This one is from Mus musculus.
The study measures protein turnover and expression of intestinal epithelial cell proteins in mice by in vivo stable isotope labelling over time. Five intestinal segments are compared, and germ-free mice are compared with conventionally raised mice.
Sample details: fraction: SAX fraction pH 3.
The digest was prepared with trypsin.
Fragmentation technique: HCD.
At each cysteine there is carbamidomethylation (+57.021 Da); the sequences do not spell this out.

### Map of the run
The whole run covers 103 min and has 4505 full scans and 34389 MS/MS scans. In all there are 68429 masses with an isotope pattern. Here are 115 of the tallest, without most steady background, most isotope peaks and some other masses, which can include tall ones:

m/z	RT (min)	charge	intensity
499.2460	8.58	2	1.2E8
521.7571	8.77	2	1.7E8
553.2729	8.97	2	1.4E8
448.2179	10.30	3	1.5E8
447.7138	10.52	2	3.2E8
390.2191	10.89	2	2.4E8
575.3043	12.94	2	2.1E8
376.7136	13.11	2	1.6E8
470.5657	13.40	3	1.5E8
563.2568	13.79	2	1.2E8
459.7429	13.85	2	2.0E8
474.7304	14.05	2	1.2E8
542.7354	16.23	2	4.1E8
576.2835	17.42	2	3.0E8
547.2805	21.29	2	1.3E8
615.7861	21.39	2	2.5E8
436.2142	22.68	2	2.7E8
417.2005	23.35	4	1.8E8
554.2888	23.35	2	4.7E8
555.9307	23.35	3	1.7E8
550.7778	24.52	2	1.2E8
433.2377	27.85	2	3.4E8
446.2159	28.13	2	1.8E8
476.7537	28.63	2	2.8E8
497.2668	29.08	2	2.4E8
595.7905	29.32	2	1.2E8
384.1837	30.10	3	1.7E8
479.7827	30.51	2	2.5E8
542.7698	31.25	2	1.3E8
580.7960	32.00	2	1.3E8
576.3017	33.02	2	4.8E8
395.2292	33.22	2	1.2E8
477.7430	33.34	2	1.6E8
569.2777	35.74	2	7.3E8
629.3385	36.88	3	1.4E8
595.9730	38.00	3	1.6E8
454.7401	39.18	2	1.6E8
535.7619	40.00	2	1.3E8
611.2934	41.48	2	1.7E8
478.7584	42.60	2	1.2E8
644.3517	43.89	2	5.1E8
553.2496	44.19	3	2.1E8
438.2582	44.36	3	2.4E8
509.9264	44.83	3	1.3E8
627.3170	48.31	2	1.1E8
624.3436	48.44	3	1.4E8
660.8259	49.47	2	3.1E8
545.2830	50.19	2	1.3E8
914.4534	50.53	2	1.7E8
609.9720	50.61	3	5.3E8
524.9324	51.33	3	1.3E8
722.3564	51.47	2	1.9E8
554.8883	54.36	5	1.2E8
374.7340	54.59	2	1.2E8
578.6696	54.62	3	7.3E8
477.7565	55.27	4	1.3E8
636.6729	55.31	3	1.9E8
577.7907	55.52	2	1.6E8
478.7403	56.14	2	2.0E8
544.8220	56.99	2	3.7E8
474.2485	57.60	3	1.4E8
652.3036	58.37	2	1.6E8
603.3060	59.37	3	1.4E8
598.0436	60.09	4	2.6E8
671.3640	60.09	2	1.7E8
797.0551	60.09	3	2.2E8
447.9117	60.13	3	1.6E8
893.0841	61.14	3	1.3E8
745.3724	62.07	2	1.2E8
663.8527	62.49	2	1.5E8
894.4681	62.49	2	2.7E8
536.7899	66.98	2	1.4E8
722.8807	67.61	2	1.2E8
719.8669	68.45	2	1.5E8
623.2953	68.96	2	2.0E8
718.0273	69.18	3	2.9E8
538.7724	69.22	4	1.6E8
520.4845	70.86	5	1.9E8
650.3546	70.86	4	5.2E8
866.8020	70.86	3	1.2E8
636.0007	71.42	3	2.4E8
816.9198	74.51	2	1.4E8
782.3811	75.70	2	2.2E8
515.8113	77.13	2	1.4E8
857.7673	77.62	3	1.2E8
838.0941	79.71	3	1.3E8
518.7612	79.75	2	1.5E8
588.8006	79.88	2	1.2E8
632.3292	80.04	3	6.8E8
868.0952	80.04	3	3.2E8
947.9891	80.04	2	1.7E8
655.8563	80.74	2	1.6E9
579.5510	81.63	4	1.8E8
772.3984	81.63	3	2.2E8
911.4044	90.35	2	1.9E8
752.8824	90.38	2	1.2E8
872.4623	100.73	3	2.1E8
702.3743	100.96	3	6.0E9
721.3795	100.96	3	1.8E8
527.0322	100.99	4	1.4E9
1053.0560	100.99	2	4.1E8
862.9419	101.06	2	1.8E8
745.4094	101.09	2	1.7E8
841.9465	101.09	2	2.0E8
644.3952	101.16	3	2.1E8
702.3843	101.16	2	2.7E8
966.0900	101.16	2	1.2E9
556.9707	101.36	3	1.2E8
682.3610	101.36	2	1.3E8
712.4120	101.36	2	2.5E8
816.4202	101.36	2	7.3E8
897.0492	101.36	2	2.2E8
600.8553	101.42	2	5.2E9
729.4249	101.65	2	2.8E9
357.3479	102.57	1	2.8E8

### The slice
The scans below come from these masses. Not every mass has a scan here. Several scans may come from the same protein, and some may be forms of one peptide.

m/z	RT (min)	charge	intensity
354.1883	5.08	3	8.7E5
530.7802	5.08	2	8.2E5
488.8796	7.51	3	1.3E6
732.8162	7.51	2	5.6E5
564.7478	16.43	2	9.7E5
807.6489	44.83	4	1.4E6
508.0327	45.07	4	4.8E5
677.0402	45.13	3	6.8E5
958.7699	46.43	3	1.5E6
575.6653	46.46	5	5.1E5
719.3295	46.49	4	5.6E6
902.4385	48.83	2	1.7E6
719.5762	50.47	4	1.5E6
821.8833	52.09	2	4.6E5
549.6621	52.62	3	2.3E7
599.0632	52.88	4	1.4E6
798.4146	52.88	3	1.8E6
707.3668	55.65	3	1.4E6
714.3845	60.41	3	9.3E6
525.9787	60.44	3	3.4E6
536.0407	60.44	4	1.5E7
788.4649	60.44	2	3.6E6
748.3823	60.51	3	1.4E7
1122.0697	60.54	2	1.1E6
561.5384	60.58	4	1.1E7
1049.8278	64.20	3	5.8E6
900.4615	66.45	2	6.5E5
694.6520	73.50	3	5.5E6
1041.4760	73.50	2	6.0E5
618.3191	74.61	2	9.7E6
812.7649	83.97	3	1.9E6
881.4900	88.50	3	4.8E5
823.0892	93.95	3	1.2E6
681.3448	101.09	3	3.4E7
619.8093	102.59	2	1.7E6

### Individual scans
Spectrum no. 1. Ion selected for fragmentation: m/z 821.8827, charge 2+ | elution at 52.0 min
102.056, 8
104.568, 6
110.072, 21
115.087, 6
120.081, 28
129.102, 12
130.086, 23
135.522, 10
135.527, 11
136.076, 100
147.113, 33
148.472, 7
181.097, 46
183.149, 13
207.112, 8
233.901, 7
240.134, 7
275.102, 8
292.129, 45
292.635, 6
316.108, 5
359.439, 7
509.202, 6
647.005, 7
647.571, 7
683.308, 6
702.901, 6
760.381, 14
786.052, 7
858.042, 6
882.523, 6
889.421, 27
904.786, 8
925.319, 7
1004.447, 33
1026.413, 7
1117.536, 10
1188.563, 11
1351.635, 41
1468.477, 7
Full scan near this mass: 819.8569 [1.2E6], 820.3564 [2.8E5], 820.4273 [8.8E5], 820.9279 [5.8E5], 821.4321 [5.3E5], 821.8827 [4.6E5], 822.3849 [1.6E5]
Matched peaks: imm(E) = 102.06, y1-H2O = 129.10, y1-NH3 = 130.09, imm(Y) = 136.08, y1 = 147.11, b2-NH3 = 275.10, b2 = 292.13, b4-NH3 = 509.20, b10++ = 683.31, y5 = 760.38, y6 = 889.42, y7 = 1004.45, y8 = 1117.54, y9 = 1188.56, y10 = 1351.64
First choice: YQYAIDEYYRMK (99%)
Protein: Protein FAM177A1 (Fam177a1, Q8BR63)

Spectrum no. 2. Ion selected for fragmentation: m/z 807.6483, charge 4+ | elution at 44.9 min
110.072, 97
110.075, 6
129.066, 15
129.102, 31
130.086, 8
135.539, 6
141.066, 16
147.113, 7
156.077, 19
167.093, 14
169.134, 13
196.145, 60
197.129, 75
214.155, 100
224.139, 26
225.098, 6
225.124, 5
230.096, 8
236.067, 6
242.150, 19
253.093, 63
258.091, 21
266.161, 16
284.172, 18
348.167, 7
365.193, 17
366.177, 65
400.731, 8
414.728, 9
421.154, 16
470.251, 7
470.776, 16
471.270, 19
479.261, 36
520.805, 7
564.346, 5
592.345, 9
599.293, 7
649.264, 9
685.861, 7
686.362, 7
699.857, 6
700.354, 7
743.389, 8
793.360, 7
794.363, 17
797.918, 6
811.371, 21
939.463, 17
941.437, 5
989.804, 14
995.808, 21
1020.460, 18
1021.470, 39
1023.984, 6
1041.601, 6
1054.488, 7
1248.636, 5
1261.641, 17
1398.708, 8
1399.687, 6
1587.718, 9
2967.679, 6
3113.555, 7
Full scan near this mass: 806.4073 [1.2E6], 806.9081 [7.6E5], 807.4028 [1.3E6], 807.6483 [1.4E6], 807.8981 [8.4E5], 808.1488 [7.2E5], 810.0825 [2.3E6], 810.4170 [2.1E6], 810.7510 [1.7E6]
Matched peaks: imm(H) = 110.07, int(GA) = 129.07, y1-H2O = 129.10, y1-NH3 = 130.09, y1 = 147.11, a2 = 214.16, b2-H2O = 224.14, b2-NH3 = 225.12, int(PC-CO) = 230.10, b2 = 242.15, int(PC) = 258.09, y2-H2O = 266.16, y2 = 284.17, b6-NH3++ = 365.19, b7-NH3++ = 414.73, int(PCY) = 421.15, y3 = 470.25, b8-H2O++ = 470.78, b8-NH3++ = 471.27, b9-NH3++ = 520.81, y4 = 599.29, int(PCYLD) = 649.26, b14-NH3++ = 743.39, y6-H2O = 793.36, y12++ = 794.36, y6 = 811.37, y7 = 939.46, y25+++ = 995.81, y8 = 1054.49, y12 = 1587.72
First choice: QLPNHRVLVMEGAGHPCYLDKPDEWHK picked at isotope +1 (90%)
Protein: Putative protein-lysine deacylase ABHD14B (Abhd14b, E9QN99)

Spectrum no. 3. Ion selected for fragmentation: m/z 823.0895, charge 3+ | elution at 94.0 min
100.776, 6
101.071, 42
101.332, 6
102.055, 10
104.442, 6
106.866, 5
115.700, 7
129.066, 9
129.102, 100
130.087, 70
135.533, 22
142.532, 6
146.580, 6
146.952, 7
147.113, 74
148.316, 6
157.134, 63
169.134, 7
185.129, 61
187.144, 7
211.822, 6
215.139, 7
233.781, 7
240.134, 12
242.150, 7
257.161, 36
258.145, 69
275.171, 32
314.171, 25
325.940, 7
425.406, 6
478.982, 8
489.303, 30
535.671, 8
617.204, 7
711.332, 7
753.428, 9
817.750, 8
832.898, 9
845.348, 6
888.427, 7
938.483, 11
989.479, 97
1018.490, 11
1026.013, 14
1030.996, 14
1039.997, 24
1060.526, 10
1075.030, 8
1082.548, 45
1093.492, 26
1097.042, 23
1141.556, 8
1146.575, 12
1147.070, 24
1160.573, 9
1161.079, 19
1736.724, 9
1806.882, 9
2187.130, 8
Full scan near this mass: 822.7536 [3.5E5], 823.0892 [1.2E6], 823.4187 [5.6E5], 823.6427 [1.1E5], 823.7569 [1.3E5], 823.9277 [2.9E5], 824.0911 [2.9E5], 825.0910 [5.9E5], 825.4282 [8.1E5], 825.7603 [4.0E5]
Matched peaks: imm(Q) = 101.07, imm(E) = 102.06, y1-H2O = 129.10, y1-NH3 = 130.09, y1 = 147.11, a2 = 157.13, b2 = 185.13, int(TL-CO) = 187.14, int(TL) = 215.14, int(LQ) = 242.15, y2-H2O = 257.16, y2-NH3 = 258.15, y2 = 275.17, b3 = 314.17, y4 = 489.30, y15-NH3++ = 938.48, b16++ = 989.48, b17-H2O++ = 1031.00, b17++ = 1040.00, b9 = 1093.49, b19++ = 1160.57, b19++ isotope = 1161.08
First choice: LAEMETFRDILCRQVDTLQK picked at isotope +1 (90%)
Protein: Ceramide transfer protein (Cert1, Q9EQG9)

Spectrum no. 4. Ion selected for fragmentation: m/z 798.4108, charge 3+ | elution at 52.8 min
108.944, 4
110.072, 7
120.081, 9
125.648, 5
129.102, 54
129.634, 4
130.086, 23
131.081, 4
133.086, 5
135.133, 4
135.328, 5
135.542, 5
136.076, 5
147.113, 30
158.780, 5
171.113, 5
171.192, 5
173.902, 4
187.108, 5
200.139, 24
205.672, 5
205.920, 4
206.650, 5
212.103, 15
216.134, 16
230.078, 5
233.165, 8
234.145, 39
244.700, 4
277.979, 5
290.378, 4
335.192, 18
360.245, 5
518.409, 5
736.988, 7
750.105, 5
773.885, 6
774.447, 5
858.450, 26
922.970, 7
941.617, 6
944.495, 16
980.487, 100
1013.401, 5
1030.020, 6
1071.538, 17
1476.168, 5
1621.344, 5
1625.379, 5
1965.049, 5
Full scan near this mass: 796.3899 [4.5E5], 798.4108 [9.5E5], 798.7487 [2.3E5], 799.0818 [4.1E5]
Matched peaks: imm(F) = 120.08, y1-H2O = 129.10, y1-NH3 = 130.09, a2 = 131.08, y1 = 147.11, int(AV) = 171.11, b3-H2O = 212.10, y2-H2O = 216.13, y2 = 234.15, y3 = 335.19, b16++ = 858.45, b17++ = 922.97, b18++ = 980.49, b19++ = 1030.02, b20-H2O++ = 1071.54
First choice: GTAVAICRRIGIFGQDEDVTSK (90%)
Protein: Sarcoplasmic/endoplasmic reticulum calcium ATPase 2 (Atp2a2, O55143)

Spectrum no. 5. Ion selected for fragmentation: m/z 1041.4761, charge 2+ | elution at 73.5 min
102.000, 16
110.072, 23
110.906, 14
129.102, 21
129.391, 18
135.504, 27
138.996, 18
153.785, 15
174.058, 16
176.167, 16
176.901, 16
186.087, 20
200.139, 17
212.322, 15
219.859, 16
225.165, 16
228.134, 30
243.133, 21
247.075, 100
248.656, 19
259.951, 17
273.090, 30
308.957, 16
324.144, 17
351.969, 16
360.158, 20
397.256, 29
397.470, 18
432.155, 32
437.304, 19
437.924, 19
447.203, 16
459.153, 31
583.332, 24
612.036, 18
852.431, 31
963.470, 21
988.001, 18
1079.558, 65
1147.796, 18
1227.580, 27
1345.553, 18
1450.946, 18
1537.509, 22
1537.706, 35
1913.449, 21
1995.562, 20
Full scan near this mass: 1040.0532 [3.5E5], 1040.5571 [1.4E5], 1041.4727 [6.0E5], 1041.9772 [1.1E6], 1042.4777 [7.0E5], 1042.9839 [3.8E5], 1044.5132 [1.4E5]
Matched peaks: imm(H) = 110.07, y1-H2O = 129.10, b2 = 247.08, b3 = 360.16, y3 = 397.26, int(PDMD) = 459.15, y4 = 583.33, y7 = 852.43, y8-NH3 = 963.47, y9 = 1079.56, y13 = 1537.71
First choice: MDINAPDMDVQGPDWHLK (90%)
Protein: AHNAK nucleoprotein (Ahnak, E9Q616)

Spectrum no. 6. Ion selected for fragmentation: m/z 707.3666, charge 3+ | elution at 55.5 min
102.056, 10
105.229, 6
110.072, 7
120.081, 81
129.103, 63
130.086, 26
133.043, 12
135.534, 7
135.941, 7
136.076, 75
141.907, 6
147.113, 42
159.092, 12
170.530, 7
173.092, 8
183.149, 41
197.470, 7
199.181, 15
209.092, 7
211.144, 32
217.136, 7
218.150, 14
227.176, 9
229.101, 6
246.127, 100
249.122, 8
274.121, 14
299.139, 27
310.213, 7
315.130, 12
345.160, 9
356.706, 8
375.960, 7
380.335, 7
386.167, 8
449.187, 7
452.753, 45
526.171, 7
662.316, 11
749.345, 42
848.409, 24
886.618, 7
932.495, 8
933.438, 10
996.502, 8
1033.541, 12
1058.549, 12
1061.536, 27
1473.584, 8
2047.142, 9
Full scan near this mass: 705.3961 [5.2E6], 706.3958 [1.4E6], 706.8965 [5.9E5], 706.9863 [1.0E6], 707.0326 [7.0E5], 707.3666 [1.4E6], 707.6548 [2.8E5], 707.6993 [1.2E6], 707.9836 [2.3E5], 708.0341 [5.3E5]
Matched peaks: imm(E) = 102.06, y1-H2O = 129.10, y1-NH3 = 130.09, imm(Y) = 136.08, y1 = 147.11, imm(W) = 159.09, y2 = 218.15, int(PLV) = 310.21, b6++ = 356.71, y5 = 662.32, y6 = 749.35, y7 = 848.41, b8 = 932.50, a9 = 1033.54, y9 = 1058.55, b9 = 1061.54
First choice: KAQRDLGYEPLVSWEEAK picked at isotope +1 (90%)
Protein: 3 beta-hydroxysteroid dehydrogenase/Delta 5-->4-isomerase type 3 (Hsd3b3, P26150) (or a close relative)

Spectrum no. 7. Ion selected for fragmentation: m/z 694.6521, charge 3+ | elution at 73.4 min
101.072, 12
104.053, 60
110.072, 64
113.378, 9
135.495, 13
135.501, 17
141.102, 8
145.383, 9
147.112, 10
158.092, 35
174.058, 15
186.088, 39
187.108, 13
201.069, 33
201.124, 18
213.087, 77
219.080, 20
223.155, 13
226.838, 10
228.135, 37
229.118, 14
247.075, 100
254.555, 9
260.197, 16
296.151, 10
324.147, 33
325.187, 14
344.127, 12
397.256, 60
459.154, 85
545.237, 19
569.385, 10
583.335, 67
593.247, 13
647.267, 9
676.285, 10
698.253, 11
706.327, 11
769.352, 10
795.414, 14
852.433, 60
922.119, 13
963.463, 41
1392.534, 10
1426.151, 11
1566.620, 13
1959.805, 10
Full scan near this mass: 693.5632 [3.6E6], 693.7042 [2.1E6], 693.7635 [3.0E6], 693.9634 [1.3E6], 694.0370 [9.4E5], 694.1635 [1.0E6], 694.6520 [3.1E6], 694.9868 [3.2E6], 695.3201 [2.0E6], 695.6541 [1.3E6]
Same neutral mass as scan 5, at another charge and at about the same time. Recurring here: scan 5's b2, y3, y4 and y7.
Matched peaks: imm(Q) = 101.07, imm(M) = 104.05, imm(H) = 110.07, y1 = 147.11, int(NA-CO) = 158.09, int(NA) = 186.09, int(DI-CO) = 201.12, int(PD) = 213.09, a2 = 219.08, int(IN) = 228.14, int(DI) = 229.12, b2 = 247.08, y2 = 260.20, int(WH-CO) = 296.15, int(WH) = 324.15, int(PDM) = 344.13, y3 = 397.26, int(PDMD) = 459.15, b5 = 545.24, y4 = 583.34, y13++ = 769.35, y6 = 795.41, y7 = 852.43, y8-NH3 = 963.46
First choice: MDINAPDMDVQGPDWHLK (90%)
Protein: AHNAK nucleoprotein (Ahnak, E9Q616)

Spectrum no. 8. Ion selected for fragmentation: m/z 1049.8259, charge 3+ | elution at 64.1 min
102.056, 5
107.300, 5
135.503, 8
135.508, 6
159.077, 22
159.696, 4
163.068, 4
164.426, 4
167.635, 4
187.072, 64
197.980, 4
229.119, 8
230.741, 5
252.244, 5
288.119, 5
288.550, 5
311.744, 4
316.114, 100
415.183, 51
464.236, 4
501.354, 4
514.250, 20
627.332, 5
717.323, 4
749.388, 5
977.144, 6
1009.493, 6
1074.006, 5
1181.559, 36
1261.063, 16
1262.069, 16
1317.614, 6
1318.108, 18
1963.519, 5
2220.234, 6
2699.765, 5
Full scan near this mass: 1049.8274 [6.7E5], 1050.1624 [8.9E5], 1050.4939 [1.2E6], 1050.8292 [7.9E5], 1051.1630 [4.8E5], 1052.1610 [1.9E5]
Matched peaks: imm(E) = 102.06, a2 = 159.08, b2 = 187.07, int(EV) = 229.12, a3 = 288.12, b3 = 316.11, b4 = 415.18, b5 = 514.25, b6 = 627.33, y22++ = 1261.06, y23++ = 1317.61
First choice: DAEVVLCGGTESMSQSPYCVRNVRFGTK (60%)
Protein: 3-ketoacyl-CoA thiolase, mitochondrial (Acaa2, Q8BWT1), if the peptide is right

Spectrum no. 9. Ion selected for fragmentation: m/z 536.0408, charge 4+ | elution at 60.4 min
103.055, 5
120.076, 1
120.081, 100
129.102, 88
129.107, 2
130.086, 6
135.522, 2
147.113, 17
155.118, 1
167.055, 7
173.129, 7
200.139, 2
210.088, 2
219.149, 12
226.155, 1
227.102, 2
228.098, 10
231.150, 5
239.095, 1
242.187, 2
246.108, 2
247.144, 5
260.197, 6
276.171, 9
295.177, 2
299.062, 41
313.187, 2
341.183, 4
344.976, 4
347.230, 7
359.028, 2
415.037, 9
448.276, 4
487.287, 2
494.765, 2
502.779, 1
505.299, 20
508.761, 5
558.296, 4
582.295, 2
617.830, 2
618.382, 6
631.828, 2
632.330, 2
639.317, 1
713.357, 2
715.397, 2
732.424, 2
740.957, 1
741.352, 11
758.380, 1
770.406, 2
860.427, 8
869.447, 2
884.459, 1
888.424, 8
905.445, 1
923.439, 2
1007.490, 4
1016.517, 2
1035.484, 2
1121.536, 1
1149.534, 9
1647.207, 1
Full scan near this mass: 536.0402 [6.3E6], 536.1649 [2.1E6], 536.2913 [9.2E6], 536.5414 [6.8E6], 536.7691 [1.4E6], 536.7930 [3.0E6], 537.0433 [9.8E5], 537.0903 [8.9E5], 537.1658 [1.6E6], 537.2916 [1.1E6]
Matched peaks: imm(F) = 120.08, y1-H2O = 129.10, y1-NH3 = 130.09, y1 = 147.11, a2 = 219.15, int(KP) = 226.16, int(PE) = 227.10, int(GTS-H2O) = 228.10, y2-H2O = 242.19, int(GTS) = 246.11, b2 = 247.14, y2 = 260.20, int(FK) = 276.17, y3 = 347.23, y4 = 448.28, y5-H2O = 487.29, y5 = 505.30, b9++ = 558.30, y6 = 618.38, b10++ = 631.83, b10++ isotope = 632.33, y7-NH3 = 715.40, y7 = 732.42, int(PETREQ) = 741.35
First choice: VFKPETREQFFNLGTSIK (99%)
Protein: 3 beta-hydroxysteroid dehydrogenase/Delta 5-->4-isomerase type 3 (Hsd3b3, P26150)

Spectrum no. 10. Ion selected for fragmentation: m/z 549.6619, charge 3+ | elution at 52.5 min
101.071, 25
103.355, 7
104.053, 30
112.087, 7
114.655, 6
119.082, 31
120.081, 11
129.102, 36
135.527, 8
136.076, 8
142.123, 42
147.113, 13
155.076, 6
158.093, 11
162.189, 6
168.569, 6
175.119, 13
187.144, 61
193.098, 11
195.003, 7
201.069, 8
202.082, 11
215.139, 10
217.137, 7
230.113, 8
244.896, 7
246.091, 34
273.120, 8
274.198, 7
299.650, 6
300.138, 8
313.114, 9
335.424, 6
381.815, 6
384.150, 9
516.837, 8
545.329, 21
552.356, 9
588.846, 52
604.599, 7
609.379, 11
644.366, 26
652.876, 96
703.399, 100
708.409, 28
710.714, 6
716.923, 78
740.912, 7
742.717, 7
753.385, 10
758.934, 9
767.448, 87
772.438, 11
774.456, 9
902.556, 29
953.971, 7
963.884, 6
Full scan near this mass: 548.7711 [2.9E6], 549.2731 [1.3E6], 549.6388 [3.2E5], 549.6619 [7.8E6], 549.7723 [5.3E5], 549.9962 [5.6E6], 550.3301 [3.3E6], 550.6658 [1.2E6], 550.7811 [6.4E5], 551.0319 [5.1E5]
Matched peaks: imm(Q) = 101.07, imm(R-NH3) = 112.09, y1-H2O = 129.10, imm(Y) = 136.08, y1 = 147.11, a2 = 187.14, b2 = 215.14, int(SNA) = 273.12, y8++ = 516.84, y9++ = 552.36, y10++ = 609.38, y12-NH3++ = 708.41, y12++ = 716.92, y13-NH3++ = 758.93, y13++ = 767.45, y7-NH3 = 902.56
First choice: ITQSNAILRYLARK (60%); else ITQSNAILRYIARK (30%)
These differ only by I and L, which have the same mass.
Protein: Glutathione S-transferase Mu 1 (Gstm1, P10649) (or a close relative)

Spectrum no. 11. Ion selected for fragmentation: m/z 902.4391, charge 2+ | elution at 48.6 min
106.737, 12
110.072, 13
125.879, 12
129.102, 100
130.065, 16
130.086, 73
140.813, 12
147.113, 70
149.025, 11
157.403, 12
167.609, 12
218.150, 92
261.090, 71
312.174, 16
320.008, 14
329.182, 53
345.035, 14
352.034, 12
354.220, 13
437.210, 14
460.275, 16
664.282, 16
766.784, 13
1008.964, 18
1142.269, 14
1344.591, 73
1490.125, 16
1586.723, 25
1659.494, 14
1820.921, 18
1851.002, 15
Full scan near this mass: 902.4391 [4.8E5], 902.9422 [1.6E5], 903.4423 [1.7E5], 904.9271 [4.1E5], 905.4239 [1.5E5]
Matched peaks: y1-H2O = 129.10, y1-NH3 = 130.09, y1 = 147.11, y2 = 218.15, b2 = 261.09, y3-H2O = 329.18, y4 = 460.28, b11 = 1344.59, b13 = 1586.72
First choice: MELNNPRSTWDLEAK (90%)
Protein: Gasdermin-C2 (Gsdmc2, Q2KHK6) (or a close relative)

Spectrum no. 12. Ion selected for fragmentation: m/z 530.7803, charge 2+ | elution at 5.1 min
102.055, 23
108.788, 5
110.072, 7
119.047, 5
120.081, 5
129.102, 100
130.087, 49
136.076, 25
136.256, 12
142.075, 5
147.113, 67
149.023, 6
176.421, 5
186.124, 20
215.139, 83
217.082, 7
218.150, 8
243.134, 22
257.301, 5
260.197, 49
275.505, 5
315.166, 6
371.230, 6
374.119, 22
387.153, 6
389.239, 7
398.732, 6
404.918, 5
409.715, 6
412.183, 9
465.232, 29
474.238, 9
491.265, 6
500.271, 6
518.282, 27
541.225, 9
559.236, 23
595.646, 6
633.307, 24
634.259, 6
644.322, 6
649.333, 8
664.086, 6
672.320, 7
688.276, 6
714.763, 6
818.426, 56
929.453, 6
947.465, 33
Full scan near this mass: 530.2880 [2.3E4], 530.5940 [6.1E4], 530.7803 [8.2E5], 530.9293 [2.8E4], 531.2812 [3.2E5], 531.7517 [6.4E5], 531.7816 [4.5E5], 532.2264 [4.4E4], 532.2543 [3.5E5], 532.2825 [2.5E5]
Matched peaks: imm(E) = 102.06, y1-H2O = 129.10, y1-NH3 = 130.09, y1 = 147.11, int(GK) = 186.12, a2 = 215.14, b2 = 243.13, y2 = 260.20, int(EGK) = 315.17, y3-H2O = 371.23, int(DEE) = 374.12, y3 = 389.24, y7++ = 409.72, y8-H2O++ = 465.23, y8++ = 474.24, y4-H2O = 500.27, y4 = 518.28, y5 = 633.31, a6 = 644.32, b6 = 672.32, y7 = 818.43, y8-H2O = 929.45, y8 = 947.47
First choice: IEGKDEEIK (99%)
Protein: Leucine zipper protein 1 (Luzp1, Q8R4U7)

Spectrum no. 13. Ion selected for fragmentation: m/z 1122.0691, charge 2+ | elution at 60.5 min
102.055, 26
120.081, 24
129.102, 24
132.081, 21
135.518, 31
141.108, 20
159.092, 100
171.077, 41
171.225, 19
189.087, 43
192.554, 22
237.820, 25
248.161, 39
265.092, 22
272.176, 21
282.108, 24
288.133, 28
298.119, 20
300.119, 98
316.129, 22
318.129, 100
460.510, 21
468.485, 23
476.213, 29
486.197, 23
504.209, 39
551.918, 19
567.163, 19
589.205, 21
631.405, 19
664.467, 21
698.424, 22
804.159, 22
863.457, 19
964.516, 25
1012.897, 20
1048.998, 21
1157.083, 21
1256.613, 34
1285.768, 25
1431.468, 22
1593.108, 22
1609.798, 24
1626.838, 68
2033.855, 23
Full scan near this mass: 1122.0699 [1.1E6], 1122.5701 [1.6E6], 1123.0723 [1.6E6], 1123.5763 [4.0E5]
Matched peaks: imm(E) = 102.06, y1-H2O = 129.10, imm(W) = 159.09, b2-H2O = 171.08, b2 = 189.09, y2 = 248.16, int(EW-CO) = 288.13, int(EW-H2O) = 298.12, b3-H2O = 300.12, int(EW) = 316.13, b3 = 318.13, a4 = 476.21, b4-H2O = 486.20, b4 = 504.21, y10 = 1256.61, y14 = 1626.84
First choice: TSEWIGTLVEQHRETLDTK (90%)
Protein: 3 beta-hydroxysteroid dehydrogenase/Delta 5-->4-isomerase type 3 (Hsd3b3, P26150) (or a close relative)

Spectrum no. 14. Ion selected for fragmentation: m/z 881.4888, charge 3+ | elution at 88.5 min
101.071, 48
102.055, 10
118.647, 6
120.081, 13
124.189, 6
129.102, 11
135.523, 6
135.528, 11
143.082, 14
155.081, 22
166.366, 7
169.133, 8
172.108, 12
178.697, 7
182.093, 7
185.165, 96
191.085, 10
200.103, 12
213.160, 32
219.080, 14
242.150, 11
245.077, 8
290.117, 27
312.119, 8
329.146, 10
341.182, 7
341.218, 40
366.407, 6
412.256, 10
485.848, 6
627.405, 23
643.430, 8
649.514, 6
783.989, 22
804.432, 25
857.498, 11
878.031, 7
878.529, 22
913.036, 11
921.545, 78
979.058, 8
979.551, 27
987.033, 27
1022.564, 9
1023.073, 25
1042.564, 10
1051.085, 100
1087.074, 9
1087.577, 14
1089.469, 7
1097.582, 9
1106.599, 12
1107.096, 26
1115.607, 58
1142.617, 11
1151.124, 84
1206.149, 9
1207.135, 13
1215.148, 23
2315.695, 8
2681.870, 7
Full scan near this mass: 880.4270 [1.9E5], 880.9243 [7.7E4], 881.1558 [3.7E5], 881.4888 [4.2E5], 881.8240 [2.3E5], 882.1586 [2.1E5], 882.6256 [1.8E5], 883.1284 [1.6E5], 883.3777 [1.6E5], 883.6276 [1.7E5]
Matched peaks: imm(Q) = 101.07, imm(E) = 102.06, y1-H2O = 129.10, int(QA-CO) = 172.11, a2 = 185.17, int(QA) = 200.10, b2 = 213.16, int(IQ) = 242.15, int(QAE) = 329.15, b3 = 341.22, b4 = 412.26, y10++ = 627.41, y5 = 643.43, y13++ = 783.99, y15++ = 878.03, y15++ isotope = 878.53, y16-NH3++ = 913.04, y16++ = 921.55, y17++ = 979.06, y17++ isotope = 979.55, y19-NH3++ = 1042.56, y19++ = 1051.09, y20-H2O++ = 1106.60, y20-NH3++ = 1107.10, y20++ = 1115.61, y21-NH3++ = 1142.62, y21++ = 1151.12, y22-H2O++ = 1206.15, y22++ = 1215.15
First choice: VIQAEGSDSSTLAEIEVLRQRVLK picked at isotope +1 (90%)
Protein: Leucine zipper protein 1 (Luzp1, Q8R4U7)

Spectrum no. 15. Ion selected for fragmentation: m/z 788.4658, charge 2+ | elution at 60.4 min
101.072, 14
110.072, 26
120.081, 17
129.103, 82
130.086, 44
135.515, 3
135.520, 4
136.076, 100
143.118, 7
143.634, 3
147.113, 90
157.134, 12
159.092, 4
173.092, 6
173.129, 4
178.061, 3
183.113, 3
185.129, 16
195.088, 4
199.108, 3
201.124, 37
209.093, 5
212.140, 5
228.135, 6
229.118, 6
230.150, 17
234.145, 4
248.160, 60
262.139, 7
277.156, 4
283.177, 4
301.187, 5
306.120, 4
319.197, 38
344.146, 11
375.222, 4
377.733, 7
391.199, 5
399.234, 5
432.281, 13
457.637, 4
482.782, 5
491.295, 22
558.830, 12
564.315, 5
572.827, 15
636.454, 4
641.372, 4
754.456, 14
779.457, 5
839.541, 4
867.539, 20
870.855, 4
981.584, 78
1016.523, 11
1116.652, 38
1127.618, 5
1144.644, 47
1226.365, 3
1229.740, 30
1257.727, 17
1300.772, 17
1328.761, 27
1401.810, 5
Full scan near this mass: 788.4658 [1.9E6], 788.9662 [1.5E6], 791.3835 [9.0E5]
Matched peaks: imm(Q) = 101.07, y1-H2O = 129.10, y1-NH3 = 130.09, imm(Y) = 136.08, y1 = 147.11, a2 = 157.13, int(AT) = 173.09, b2 = 185.13, int(LN) = 228.14, y2-H2O = 230.15, y2 = 248.16, int(YI) = 277.16, y3-H2O = 301.19, y3 = 319.20, b7++ = 377.73, int(LNY) = 391.20, y4 = 432.28, b9-NH3++ = 482.78, b9++ = 491.30, b10-NH3++ = 564.32, b10++ = 572.83, b6 = 641.37, b7 = 754.46, parent-H2O++ = 779.46, a8 = 839.54, b8 = 867.54, b9 = 981.58, a10 = 1116.65, b10-NH3 = 1127.62, b10 = 1144.64, a11 = 1229.74, b11 = 1257.73, a12 = 1300.77, b12 = 1328.76
First choice: LAQTRAILNYIATK (99%)
Protein: Glutathione S-transferase A1 (Gsta1, P13745)

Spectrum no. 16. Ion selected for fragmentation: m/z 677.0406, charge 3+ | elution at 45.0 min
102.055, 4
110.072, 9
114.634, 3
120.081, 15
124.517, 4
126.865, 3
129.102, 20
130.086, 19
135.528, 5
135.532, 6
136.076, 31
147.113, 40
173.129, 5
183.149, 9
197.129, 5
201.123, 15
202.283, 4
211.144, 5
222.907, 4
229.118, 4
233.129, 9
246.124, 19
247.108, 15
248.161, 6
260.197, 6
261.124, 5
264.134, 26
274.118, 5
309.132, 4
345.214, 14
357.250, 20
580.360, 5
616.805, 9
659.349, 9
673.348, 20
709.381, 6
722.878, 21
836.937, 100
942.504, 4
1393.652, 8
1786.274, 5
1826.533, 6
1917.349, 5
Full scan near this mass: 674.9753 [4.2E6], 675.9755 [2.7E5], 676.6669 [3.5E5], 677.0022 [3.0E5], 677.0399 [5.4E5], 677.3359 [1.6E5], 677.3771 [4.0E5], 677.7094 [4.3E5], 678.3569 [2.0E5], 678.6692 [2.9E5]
Matched peaks: imm(E) = 102.06, y1-H2O = 129.10, y1-NH3 = 130.09, imm(Y) = 136.08, y1 = 147.11, int(PL-CO) = 183.15, int(EV-CO) = 201.12, int(PL) = 211.14, int(EV) = 229.12, y2 = 260.20, y3 = 357.25, b10++ = 616.81, b11++ = 673.35, b12++ = 722.88, b14++ = 836.94
First choice: VYRREVEENGIVLDPLK (90%)
Protein: Ceramide transfer protein (Cert1, Q9EQG9)

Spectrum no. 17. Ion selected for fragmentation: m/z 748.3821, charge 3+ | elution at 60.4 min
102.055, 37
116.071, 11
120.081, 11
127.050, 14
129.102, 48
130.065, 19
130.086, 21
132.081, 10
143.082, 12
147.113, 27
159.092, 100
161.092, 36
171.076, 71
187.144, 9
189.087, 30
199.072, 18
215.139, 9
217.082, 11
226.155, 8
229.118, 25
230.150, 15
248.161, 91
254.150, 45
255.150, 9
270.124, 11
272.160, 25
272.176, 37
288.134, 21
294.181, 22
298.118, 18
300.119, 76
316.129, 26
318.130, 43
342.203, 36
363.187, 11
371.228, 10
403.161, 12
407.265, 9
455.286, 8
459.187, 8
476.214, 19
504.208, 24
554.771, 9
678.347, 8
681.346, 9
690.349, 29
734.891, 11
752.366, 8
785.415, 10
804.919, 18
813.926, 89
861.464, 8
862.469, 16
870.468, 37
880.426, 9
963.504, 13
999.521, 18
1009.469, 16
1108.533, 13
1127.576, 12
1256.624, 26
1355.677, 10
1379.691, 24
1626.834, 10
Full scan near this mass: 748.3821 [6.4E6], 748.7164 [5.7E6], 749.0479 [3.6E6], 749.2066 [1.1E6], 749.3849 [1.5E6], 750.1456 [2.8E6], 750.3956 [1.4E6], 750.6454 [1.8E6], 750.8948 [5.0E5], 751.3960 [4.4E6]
The same neutral mass as scan 13, at another charge and at about the same time. Recurring here: scan 13's b2, b3, b4, y2, y10 and y14.
Matched peaks: imm(E) = 102.06, y2-NH3++ = 116.07, y1-H2O = 129.10, y1-NH3 = 130.09, y1 = 147.11, imm(W) = 159.09, a2 = 161.09, b2-H2O = 171.08, int(TL-CO) = 187.14, b2 = 189.09, int(SE-H2O) = 199.07, int(TL) = 215.14, int(SE) = 217.08, int(VE) = 229.12, y2-H2O = 230.15, y2 = 248.16, int(IGT-H2O) = 254.15, int(IGT) = 272.16, int(EW-CO) = 288.13, int(EW-H2O) = 298.12, b3-H2O = 300.12, int(EW) = 316.13, b3 = 318.13, int(LVE) = 342.20, y3 = 363.19, int(GTLV) = 371.23, int(SEW) = 403.16, a4 = 476.21, b4 = 504.21, y11++ = 678.35, y12++ = 734.89, y13++ = 785.42, y14-H2O++ = 804.92, y14++ = 813.93, y15-H2O++ = 861.46, y7 = 862.47, y15++ = 870.47, y16++ = 963.50, y8 = 999.52, y9 = 1127.58, y10 = 1256.62, y14 = 1626.83
First choice: TSEWIGTLVEQHRETLDTK (99%)
Protein: 3 beta-hydroxysteroid dehydrogenase/Delta 5-->4-isomerase type 3 (Hsd3b3, P26150) (or a close relative)

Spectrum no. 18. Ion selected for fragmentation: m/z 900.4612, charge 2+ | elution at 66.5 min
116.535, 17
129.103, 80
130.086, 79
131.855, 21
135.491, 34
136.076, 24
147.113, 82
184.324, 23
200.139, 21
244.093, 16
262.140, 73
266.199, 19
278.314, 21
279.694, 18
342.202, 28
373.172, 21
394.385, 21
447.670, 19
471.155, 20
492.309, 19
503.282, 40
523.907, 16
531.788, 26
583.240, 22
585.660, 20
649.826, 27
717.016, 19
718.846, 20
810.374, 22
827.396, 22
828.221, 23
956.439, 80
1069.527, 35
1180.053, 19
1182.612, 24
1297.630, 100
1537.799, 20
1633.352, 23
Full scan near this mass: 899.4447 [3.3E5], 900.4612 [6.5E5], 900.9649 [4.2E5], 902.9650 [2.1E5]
Matched peaks: y1-H2O = 129.10, y1-NH3 = 130.09, y1 = 147.11, a2 = 200.14, int(QD) = 244.09, y2 = 262.14, int(LLD) = 342.20, y3-NH3 = 373.17, y4 = 503.28, b7-NH3 = 810.37, b7 = 827.40, b8 = 956.44, b9 = 1069.53, b10 = 1182.61, b11 = 1297.63
First choice: NLQRAEDELLDLQDK (99%)
Protein: Leucine zipper protein 1 (Luzp1, Q8R4U7)

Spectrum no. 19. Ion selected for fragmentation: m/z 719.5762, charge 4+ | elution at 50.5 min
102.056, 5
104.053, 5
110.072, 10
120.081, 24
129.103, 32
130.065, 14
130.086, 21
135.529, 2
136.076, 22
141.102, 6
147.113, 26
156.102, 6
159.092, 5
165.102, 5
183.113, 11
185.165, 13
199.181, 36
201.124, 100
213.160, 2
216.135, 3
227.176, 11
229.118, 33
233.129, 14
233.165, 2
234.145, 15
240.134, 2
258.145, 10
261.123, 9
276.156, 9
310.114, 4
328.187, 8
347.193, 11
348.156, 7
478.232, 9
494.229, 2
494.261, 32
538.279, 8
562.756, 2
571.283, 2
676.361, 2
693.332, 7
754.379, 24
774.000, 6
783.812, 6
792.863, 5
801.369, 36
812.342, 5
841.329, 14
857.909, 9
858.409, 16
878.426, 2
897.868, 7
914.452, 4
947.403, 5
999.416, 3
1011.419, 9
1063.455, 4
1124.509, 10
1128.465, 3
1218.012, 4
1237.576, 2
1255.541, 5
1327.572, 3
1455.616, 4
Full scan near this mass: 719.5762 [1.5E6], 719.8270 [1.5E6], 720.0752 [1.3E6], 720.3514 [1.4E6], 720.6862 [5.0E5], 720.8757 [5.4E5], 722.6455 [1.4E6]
Matched peaks: imm(E) = 102.06, imm(H) = 110.07, y1-H2O = 129.10, y1-NH3 = 130.09, imm(Y) = 136.08, y1 = 147.11, imm(W) = 159.09, int(IV-CO) = 185.17, a2 = 201.12, int(IV) = 213.16, y2-H2O = 216.14, b2 = 229.12, int(PY-CO) = 233.13, y2 = 234.15, int(PY) = 261.12, int(N(deam)GH) = 310.11, b3 = 328.19, int(PYS) = 348.16, y4 = 494.26, y9-H2O++ = 562.76, y6 = 754.38, y19+++ = 774.00, y20+++ = 812.34, y17++ = 1063.46, y9-H2O = 1124.51, y20++ = 1218.01
First choice: DIVLN(deam)GHEDEHRESTWSDPYPYSK (80%)
Protein: 3 beta-hydroxysteroid dehydrogenase/Delta 5-->4-isomerase type 3 (Hsd3b3, P26150), if the peptide is right

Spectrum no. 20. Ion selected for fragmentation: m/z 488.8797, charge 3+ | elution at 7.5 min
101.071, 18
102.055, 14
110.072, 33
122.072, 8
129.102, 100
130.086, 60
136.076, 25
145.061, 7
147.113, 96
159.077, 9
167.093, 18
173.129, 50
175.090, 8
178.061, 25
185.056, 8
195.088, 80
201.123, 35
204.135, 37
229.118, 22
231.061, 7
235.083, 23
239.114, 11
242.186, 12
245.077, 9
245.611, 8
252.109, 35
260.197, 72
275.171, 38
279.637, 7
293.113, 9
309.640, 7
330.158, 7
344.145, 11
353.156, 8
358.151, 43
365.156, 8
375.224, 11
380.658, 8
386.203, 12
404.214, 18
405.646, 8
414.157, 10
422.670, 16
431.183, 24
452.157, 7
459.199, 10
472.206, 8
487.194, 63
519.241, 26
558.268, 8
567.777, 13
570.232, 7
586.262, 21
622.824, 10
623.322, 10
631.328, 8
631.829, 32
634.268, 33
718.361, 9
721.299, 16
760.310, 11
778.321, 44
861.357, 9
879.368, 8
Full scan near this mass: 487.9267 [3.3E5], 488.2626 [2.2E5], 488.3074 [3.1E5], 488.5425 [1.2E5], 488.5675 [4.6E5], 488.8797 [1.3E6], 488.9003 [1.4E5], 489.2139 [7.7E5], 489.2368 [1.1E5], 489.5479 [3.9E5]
Matched peaks: imm(E) = 102.06, imm(H) = 110.07, y1-H2O = 129.10, y1-NH3 = 130.09, imm(Y) = 136.08, int(GS) = 145.06, y1 = 147.11, int(TG) = 159.08, a2 = 167.09, int(VT-CO) = 173.13, b2 = 195.09, int(VT) = 201.12, y2 = 204.14, int(EV) = 229.12, int(DD) = 231.06, int(DE) = 245.08, y3 = 275.17, int(YE) = 293.11, a3 = 330.16, b3 = 358.15, y8-H2O++ = 380.66, y4-H2O = 386.20, y4 = 404.21, y9-H2O++ = 431.18, a4 = 459.20, b4 = 487.19, y5 = 519.24, a5 = 558.27, b5 = 586.26, y6 = 634.27, y7 = 721.30, y8-H2O = 760.31, y8 = 778.32, y9-H2O = 861.36, y9 = 879.37
First choice: GHYEVTGSDDEAGK (99%)
Protein: AHNAK nucleoprotein (Ahnak, E9Q616)

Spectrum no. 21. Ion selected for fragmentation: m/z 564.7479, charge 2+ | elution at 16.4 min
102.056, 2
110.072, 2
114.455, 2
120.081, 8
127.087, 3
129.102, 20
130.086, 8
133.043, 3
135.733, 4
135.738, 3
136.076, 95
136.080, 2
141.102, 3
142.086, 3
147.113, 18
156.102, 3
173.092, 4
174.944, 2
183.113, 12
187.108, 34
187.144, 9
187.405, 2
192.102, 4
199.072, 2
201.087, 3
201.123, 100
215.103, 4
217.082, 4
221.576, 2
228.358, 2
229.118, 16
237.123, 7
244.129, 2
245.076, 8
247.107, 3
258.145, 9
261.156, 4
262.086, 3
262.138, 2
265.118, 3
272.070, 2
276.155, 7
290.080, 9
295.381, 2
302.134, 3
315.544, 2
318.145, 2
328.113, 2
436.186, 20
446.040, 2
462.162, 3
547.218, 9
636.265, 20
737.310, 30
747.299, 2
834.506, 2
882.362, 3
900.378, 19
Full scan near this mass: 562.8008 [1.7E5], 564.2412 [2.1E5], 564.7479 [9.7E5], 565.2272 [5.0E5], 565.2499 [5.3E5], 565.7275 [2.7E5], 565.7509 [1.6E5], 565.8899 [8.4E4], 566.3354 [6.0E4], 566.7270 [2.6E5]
Matched peaks: imm(E) = 102.06, y1-H2O = 129.10, y1-NH3 = 130.09, imm(C(cam)) = 133.04, imm(Y) = 136.08, y1 = 147.11, int(TA) = 173.09, int(AE) = 201.09, a2 = 201.12, b2 = 229.12, int(YT-CO) = 237.12, int(YT-H2O) = 247.11, y2-H2O = 258.15, int(EC-CO) = 262.09, int(YT) = 265.12, int(EC-H2O) = 272.07, y2 = 276.16, int(EC) = 290.08, int(TAE) = 302.13, y3 = 436.19, int(TAEC) = 462.16, y4-H2O = 547.22, y5 = 636.27, y6 = 737.31, y7-H2O = 882.36, y7 = 900.38
First choice: DLYTAECEK (99%)
Protein: Microtubule-associated tumor suppressor 1 homolog (Mtus1, Q5HZI1)

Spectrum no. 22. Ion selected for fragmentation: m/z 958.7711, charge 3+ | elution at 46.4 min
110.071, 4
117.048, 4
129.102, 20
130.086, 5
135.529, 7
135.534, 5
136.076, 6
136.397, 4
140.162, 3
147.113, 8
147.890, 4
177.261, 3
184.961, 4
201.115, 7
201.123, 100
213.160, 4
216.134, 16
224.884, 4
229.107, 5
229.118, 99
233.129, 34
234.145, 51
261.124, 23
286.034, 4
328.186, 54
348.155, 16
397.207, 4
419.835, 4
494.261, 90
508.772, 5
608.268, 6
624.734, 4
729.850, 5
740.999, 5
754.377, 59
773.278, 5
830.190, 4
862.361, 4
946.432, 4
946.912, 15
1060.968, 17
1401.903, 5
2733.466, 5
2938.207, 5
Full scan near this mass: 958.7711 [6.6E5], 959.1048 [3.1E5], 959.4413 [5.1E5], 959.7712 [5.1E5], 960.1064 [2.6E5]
Matched peaks: imm(H) = 110.07, y1-H2O = 129.10, y1-NH3 = 130.09, imm(Y) = 136.08, y1 = 147.11, a2 = 201.12, int(IV) = 213.16, y2-H2O = 216.13, b2 = 229.12, int(PY-CO) = 233.13, y2 = 234.15, int(PY) = 261.12, b3 = 328.19, int(PYS) = 348.16, y3 = 397.21, y4 = 494.26, int(PYPYS) = 608.27, y6 = 754.38, b18++ = 1060.97
First choice: DIVLNGHEDEHRESTWSDPYPYSK (90%)
Protein: 3 beta-hydroxysteroid dehydrogenase/Delta 5-->4-isomerase type 3 (Hsd3b3, P26150)

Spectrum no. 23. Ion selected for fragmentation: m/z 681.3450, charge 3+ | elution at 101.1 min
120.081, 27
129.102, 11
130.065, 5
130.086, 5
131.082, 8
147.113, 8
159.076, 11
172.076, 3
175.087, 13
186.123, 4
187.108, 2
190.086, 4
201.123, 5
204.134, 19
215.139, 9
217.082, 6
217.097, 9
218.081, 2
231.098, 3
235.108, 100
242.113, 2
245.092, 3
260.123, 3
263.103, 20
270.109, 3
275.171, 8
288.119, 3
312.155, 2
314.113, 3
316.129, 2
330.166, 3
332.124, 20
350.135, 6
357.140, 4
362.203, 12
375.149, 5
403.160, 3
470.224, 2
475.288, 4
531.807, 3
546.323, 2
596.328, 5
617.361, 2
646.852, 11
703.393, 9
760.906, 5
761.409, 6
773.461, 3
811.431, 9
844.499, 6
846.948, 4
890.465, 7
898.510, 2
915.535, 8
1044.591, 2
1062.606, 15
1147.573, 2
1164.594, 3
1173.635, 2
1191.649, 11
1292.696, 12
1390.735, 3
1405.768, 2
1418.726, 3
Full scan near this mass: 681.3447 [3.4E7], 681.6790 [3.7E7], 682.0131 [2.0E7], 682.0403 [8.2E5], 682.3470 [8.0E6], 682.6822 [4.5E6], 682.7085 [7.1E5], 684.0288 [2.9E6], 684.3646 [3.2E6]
Matched peaks: imm(F) = 120.08, y1-H2O = 129.10, y1-NH3 = 130.09, int(SA-CO) = 131.08, y1 = 147.11, int(SA) = 159.08, y2-H2O = 186.12, y2-NH3 = 187.11, int(LS) = 201.12, y2 = 204.13, int(LT) = 215.14, int(TD) = 217.08, int(TE) = 231.10, a2 = 235.11, int(SAT-H2O) = 242.11, b2-H2O = 245.09, int(SAT) = 260.12, b2 = 263.10, int(ATD-H2O) = 270.11, y3 = 275.17, int(ATD) = 288.12, int(TDL-H2O) = 312.16, int(TDL) = 330.17, b3-H2O = 332.12, b3 = 350.14, y4 = 362.20, int(SATD) = 375.15, b4-H2O = 403.16, y5 = 475.29, y11++ = 531.81, y6 = 546.32, y12++ = 596.33, y7 = 617.36, y13++ = 646.85, y14++ = 703.39, y15++ = 760.91, y15++ isotope = 761.41, y8 = 773.46, y16++ = 811.43, y9 = 844.50, y17++ = 846.95, y18++ = 890.47, y10-NH3 = 898.51, y10 = 915.54, y11-H2O = 1044.59, y11 = 1062.61, y12-H2O = 1173.64, y12 = 1191.65, y13 = 1292.70, y14 = 1405.77
First choice: DFSATDLTEFAARAALSAGK (99%)
Protein: 3-ketoacyl-CoA thiolase, mitochondrial (Acaa2, Q8BWT1)

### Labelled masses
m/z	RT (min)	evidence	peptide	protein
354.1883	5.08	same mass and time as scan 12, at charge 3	IEGKDEEIK	Luzp1
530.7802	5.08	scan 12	IEGKDEEIK	Luzp1
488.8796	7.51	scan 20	GHYEVTGSDDEAGK	Ahnak
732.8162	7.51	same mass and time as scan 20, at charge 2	GHYEVTGSDDEAGK	Ahnak
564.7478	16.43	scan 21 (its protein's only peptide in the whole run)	DLYTAECEK	Mtus1 (rests on one peptide)
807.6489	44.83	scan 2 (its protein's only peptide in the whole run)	QLPNHRVLVMEGAGHPCYLDKPDEWHK picked at isotope +1	Abhd14b (rests on one peptide)
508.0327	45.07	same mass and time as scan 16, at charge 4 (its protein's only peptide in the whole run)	VYRREVEENGIVLDPLK	Cert1 (rests on one peptide)
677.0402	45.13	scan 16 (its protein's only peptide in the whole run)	VYRREVEENGIVLDPLK	Cert1 (rests on one peptide)
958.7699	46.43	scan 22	DIVLNGHEDEHRESTWSDPYPYSK	Hsd3b3
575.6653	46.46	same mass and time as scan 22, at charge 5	DIVLNGHEDEHRESTWSDPYPYSK	Hsd3b3
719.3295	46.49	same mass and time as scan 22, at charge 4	DIVLNGHEDEHRESTWSDPYPYSK	Hsd3b3
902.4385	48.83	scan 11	MELNNPRSTWDLEAK	Gsdmc2 (or a close relative)
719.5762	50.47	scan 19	DIVLN(deam)GHEDEHRESTWSDPYPYSK (uncertain)	Hsd3b3, if the peptide is right
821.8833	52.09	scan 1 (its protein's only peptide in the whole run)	YQYAIDEYYRMK	Fam177a1 (rests on one peptide)
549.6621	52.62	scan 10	ITQSNAILRYLARK (I or L uncertain)	Gstm1 (or a close relative)
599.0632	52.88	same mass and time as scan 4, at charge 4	GTAVAICRRIGIFGQDEDVTSK	Atp2a2
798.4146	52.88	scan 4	GTAVAICRRIGIFGQDEDVTSK	Atp2a2
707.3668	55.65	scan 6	KAQRDLGYEPLVSWEEAK picked at isotope +1	Hsd3b3 (or a close relative)
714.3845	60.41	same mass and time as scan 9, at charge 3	VFKPETREQFFNLGTSIK	Hsd3b3
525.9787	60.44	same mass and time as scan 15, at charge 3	LAQTRAILNYIATK	Gsta1
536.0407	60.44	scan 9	VFKPETREQFFNLGTSIK	Hsd3b3
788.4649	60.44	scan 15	LAQTRAILNYIATK	Gsta1
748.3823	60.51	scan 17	TSEWIGTLVEQHRETLDTK	Hsd3b3 (or a close relative)
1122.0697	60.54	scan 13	TSEWIGTLVEQHRETLDTK	Hsd3b3 (or a close relative)
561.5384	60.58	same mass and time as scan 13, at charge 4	TSEWIGTLVEQHRETLDTK	Hsd3b3 (or a close relative)
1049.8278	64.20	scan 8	DAEVVLCGGTESMSQSPYCVRNVRFGTK (uncertain)	Acaa2, if the peptide is right
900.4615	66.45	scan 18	NLQRAEDELLDLQDK	Luzp1
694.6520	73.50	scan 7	MDINAPDMDVQGPDWHLK	Ahnak
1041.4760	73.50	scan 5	MDINAPDMDVQGPDWHLK	Ahnak
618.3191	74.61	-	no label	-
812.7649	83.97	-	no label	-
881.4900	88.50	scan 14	VIQAEGSDSSTLAEIEVLRQRVLK picked at isotope +1	Luzp1
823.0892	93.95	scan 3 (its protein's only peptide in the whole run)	LAEMETFRDILCRQVDTLQK picked at isotope +1	Cert1 (rests on one peptide)
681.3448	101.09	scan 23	DFSATDLTEFAARAALSAGK	Acaa2
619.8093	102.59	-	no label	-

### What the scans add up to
- Scans 3 and 16: 2 peptides of Ceramide transfer protein (Cert1, Q9EQG9). These scans cover residues 161-180 and 429-445 of its 624 residues.
- Scans 5, 7 and 20: 2 peptides of AHNAK nucleoprotein (Ahnak, E9Q616). These scans cover residues 1359-1376 and 5600-5613 of its 5656 residues.
- Scans 6, 9, 13, 17 and 22: 4 peptides of 3 beta-hydroxysteroid dehydrogenase/Delta 5-->4-isomerase type 3 (Hsd3b3, P26150). These scans cover residues 38-55, 136-159, 333-350 and 353-371 of its 373 residues. 2 of the peptides could also come from a close relative. Scan 19 may belong here too.
- Scans 12, 14 and 18: 3 peptides of Leucine zipper protein 1 (Luzp1, Q8R4U7). These scans cover residues 36-83 of its 1068 residues.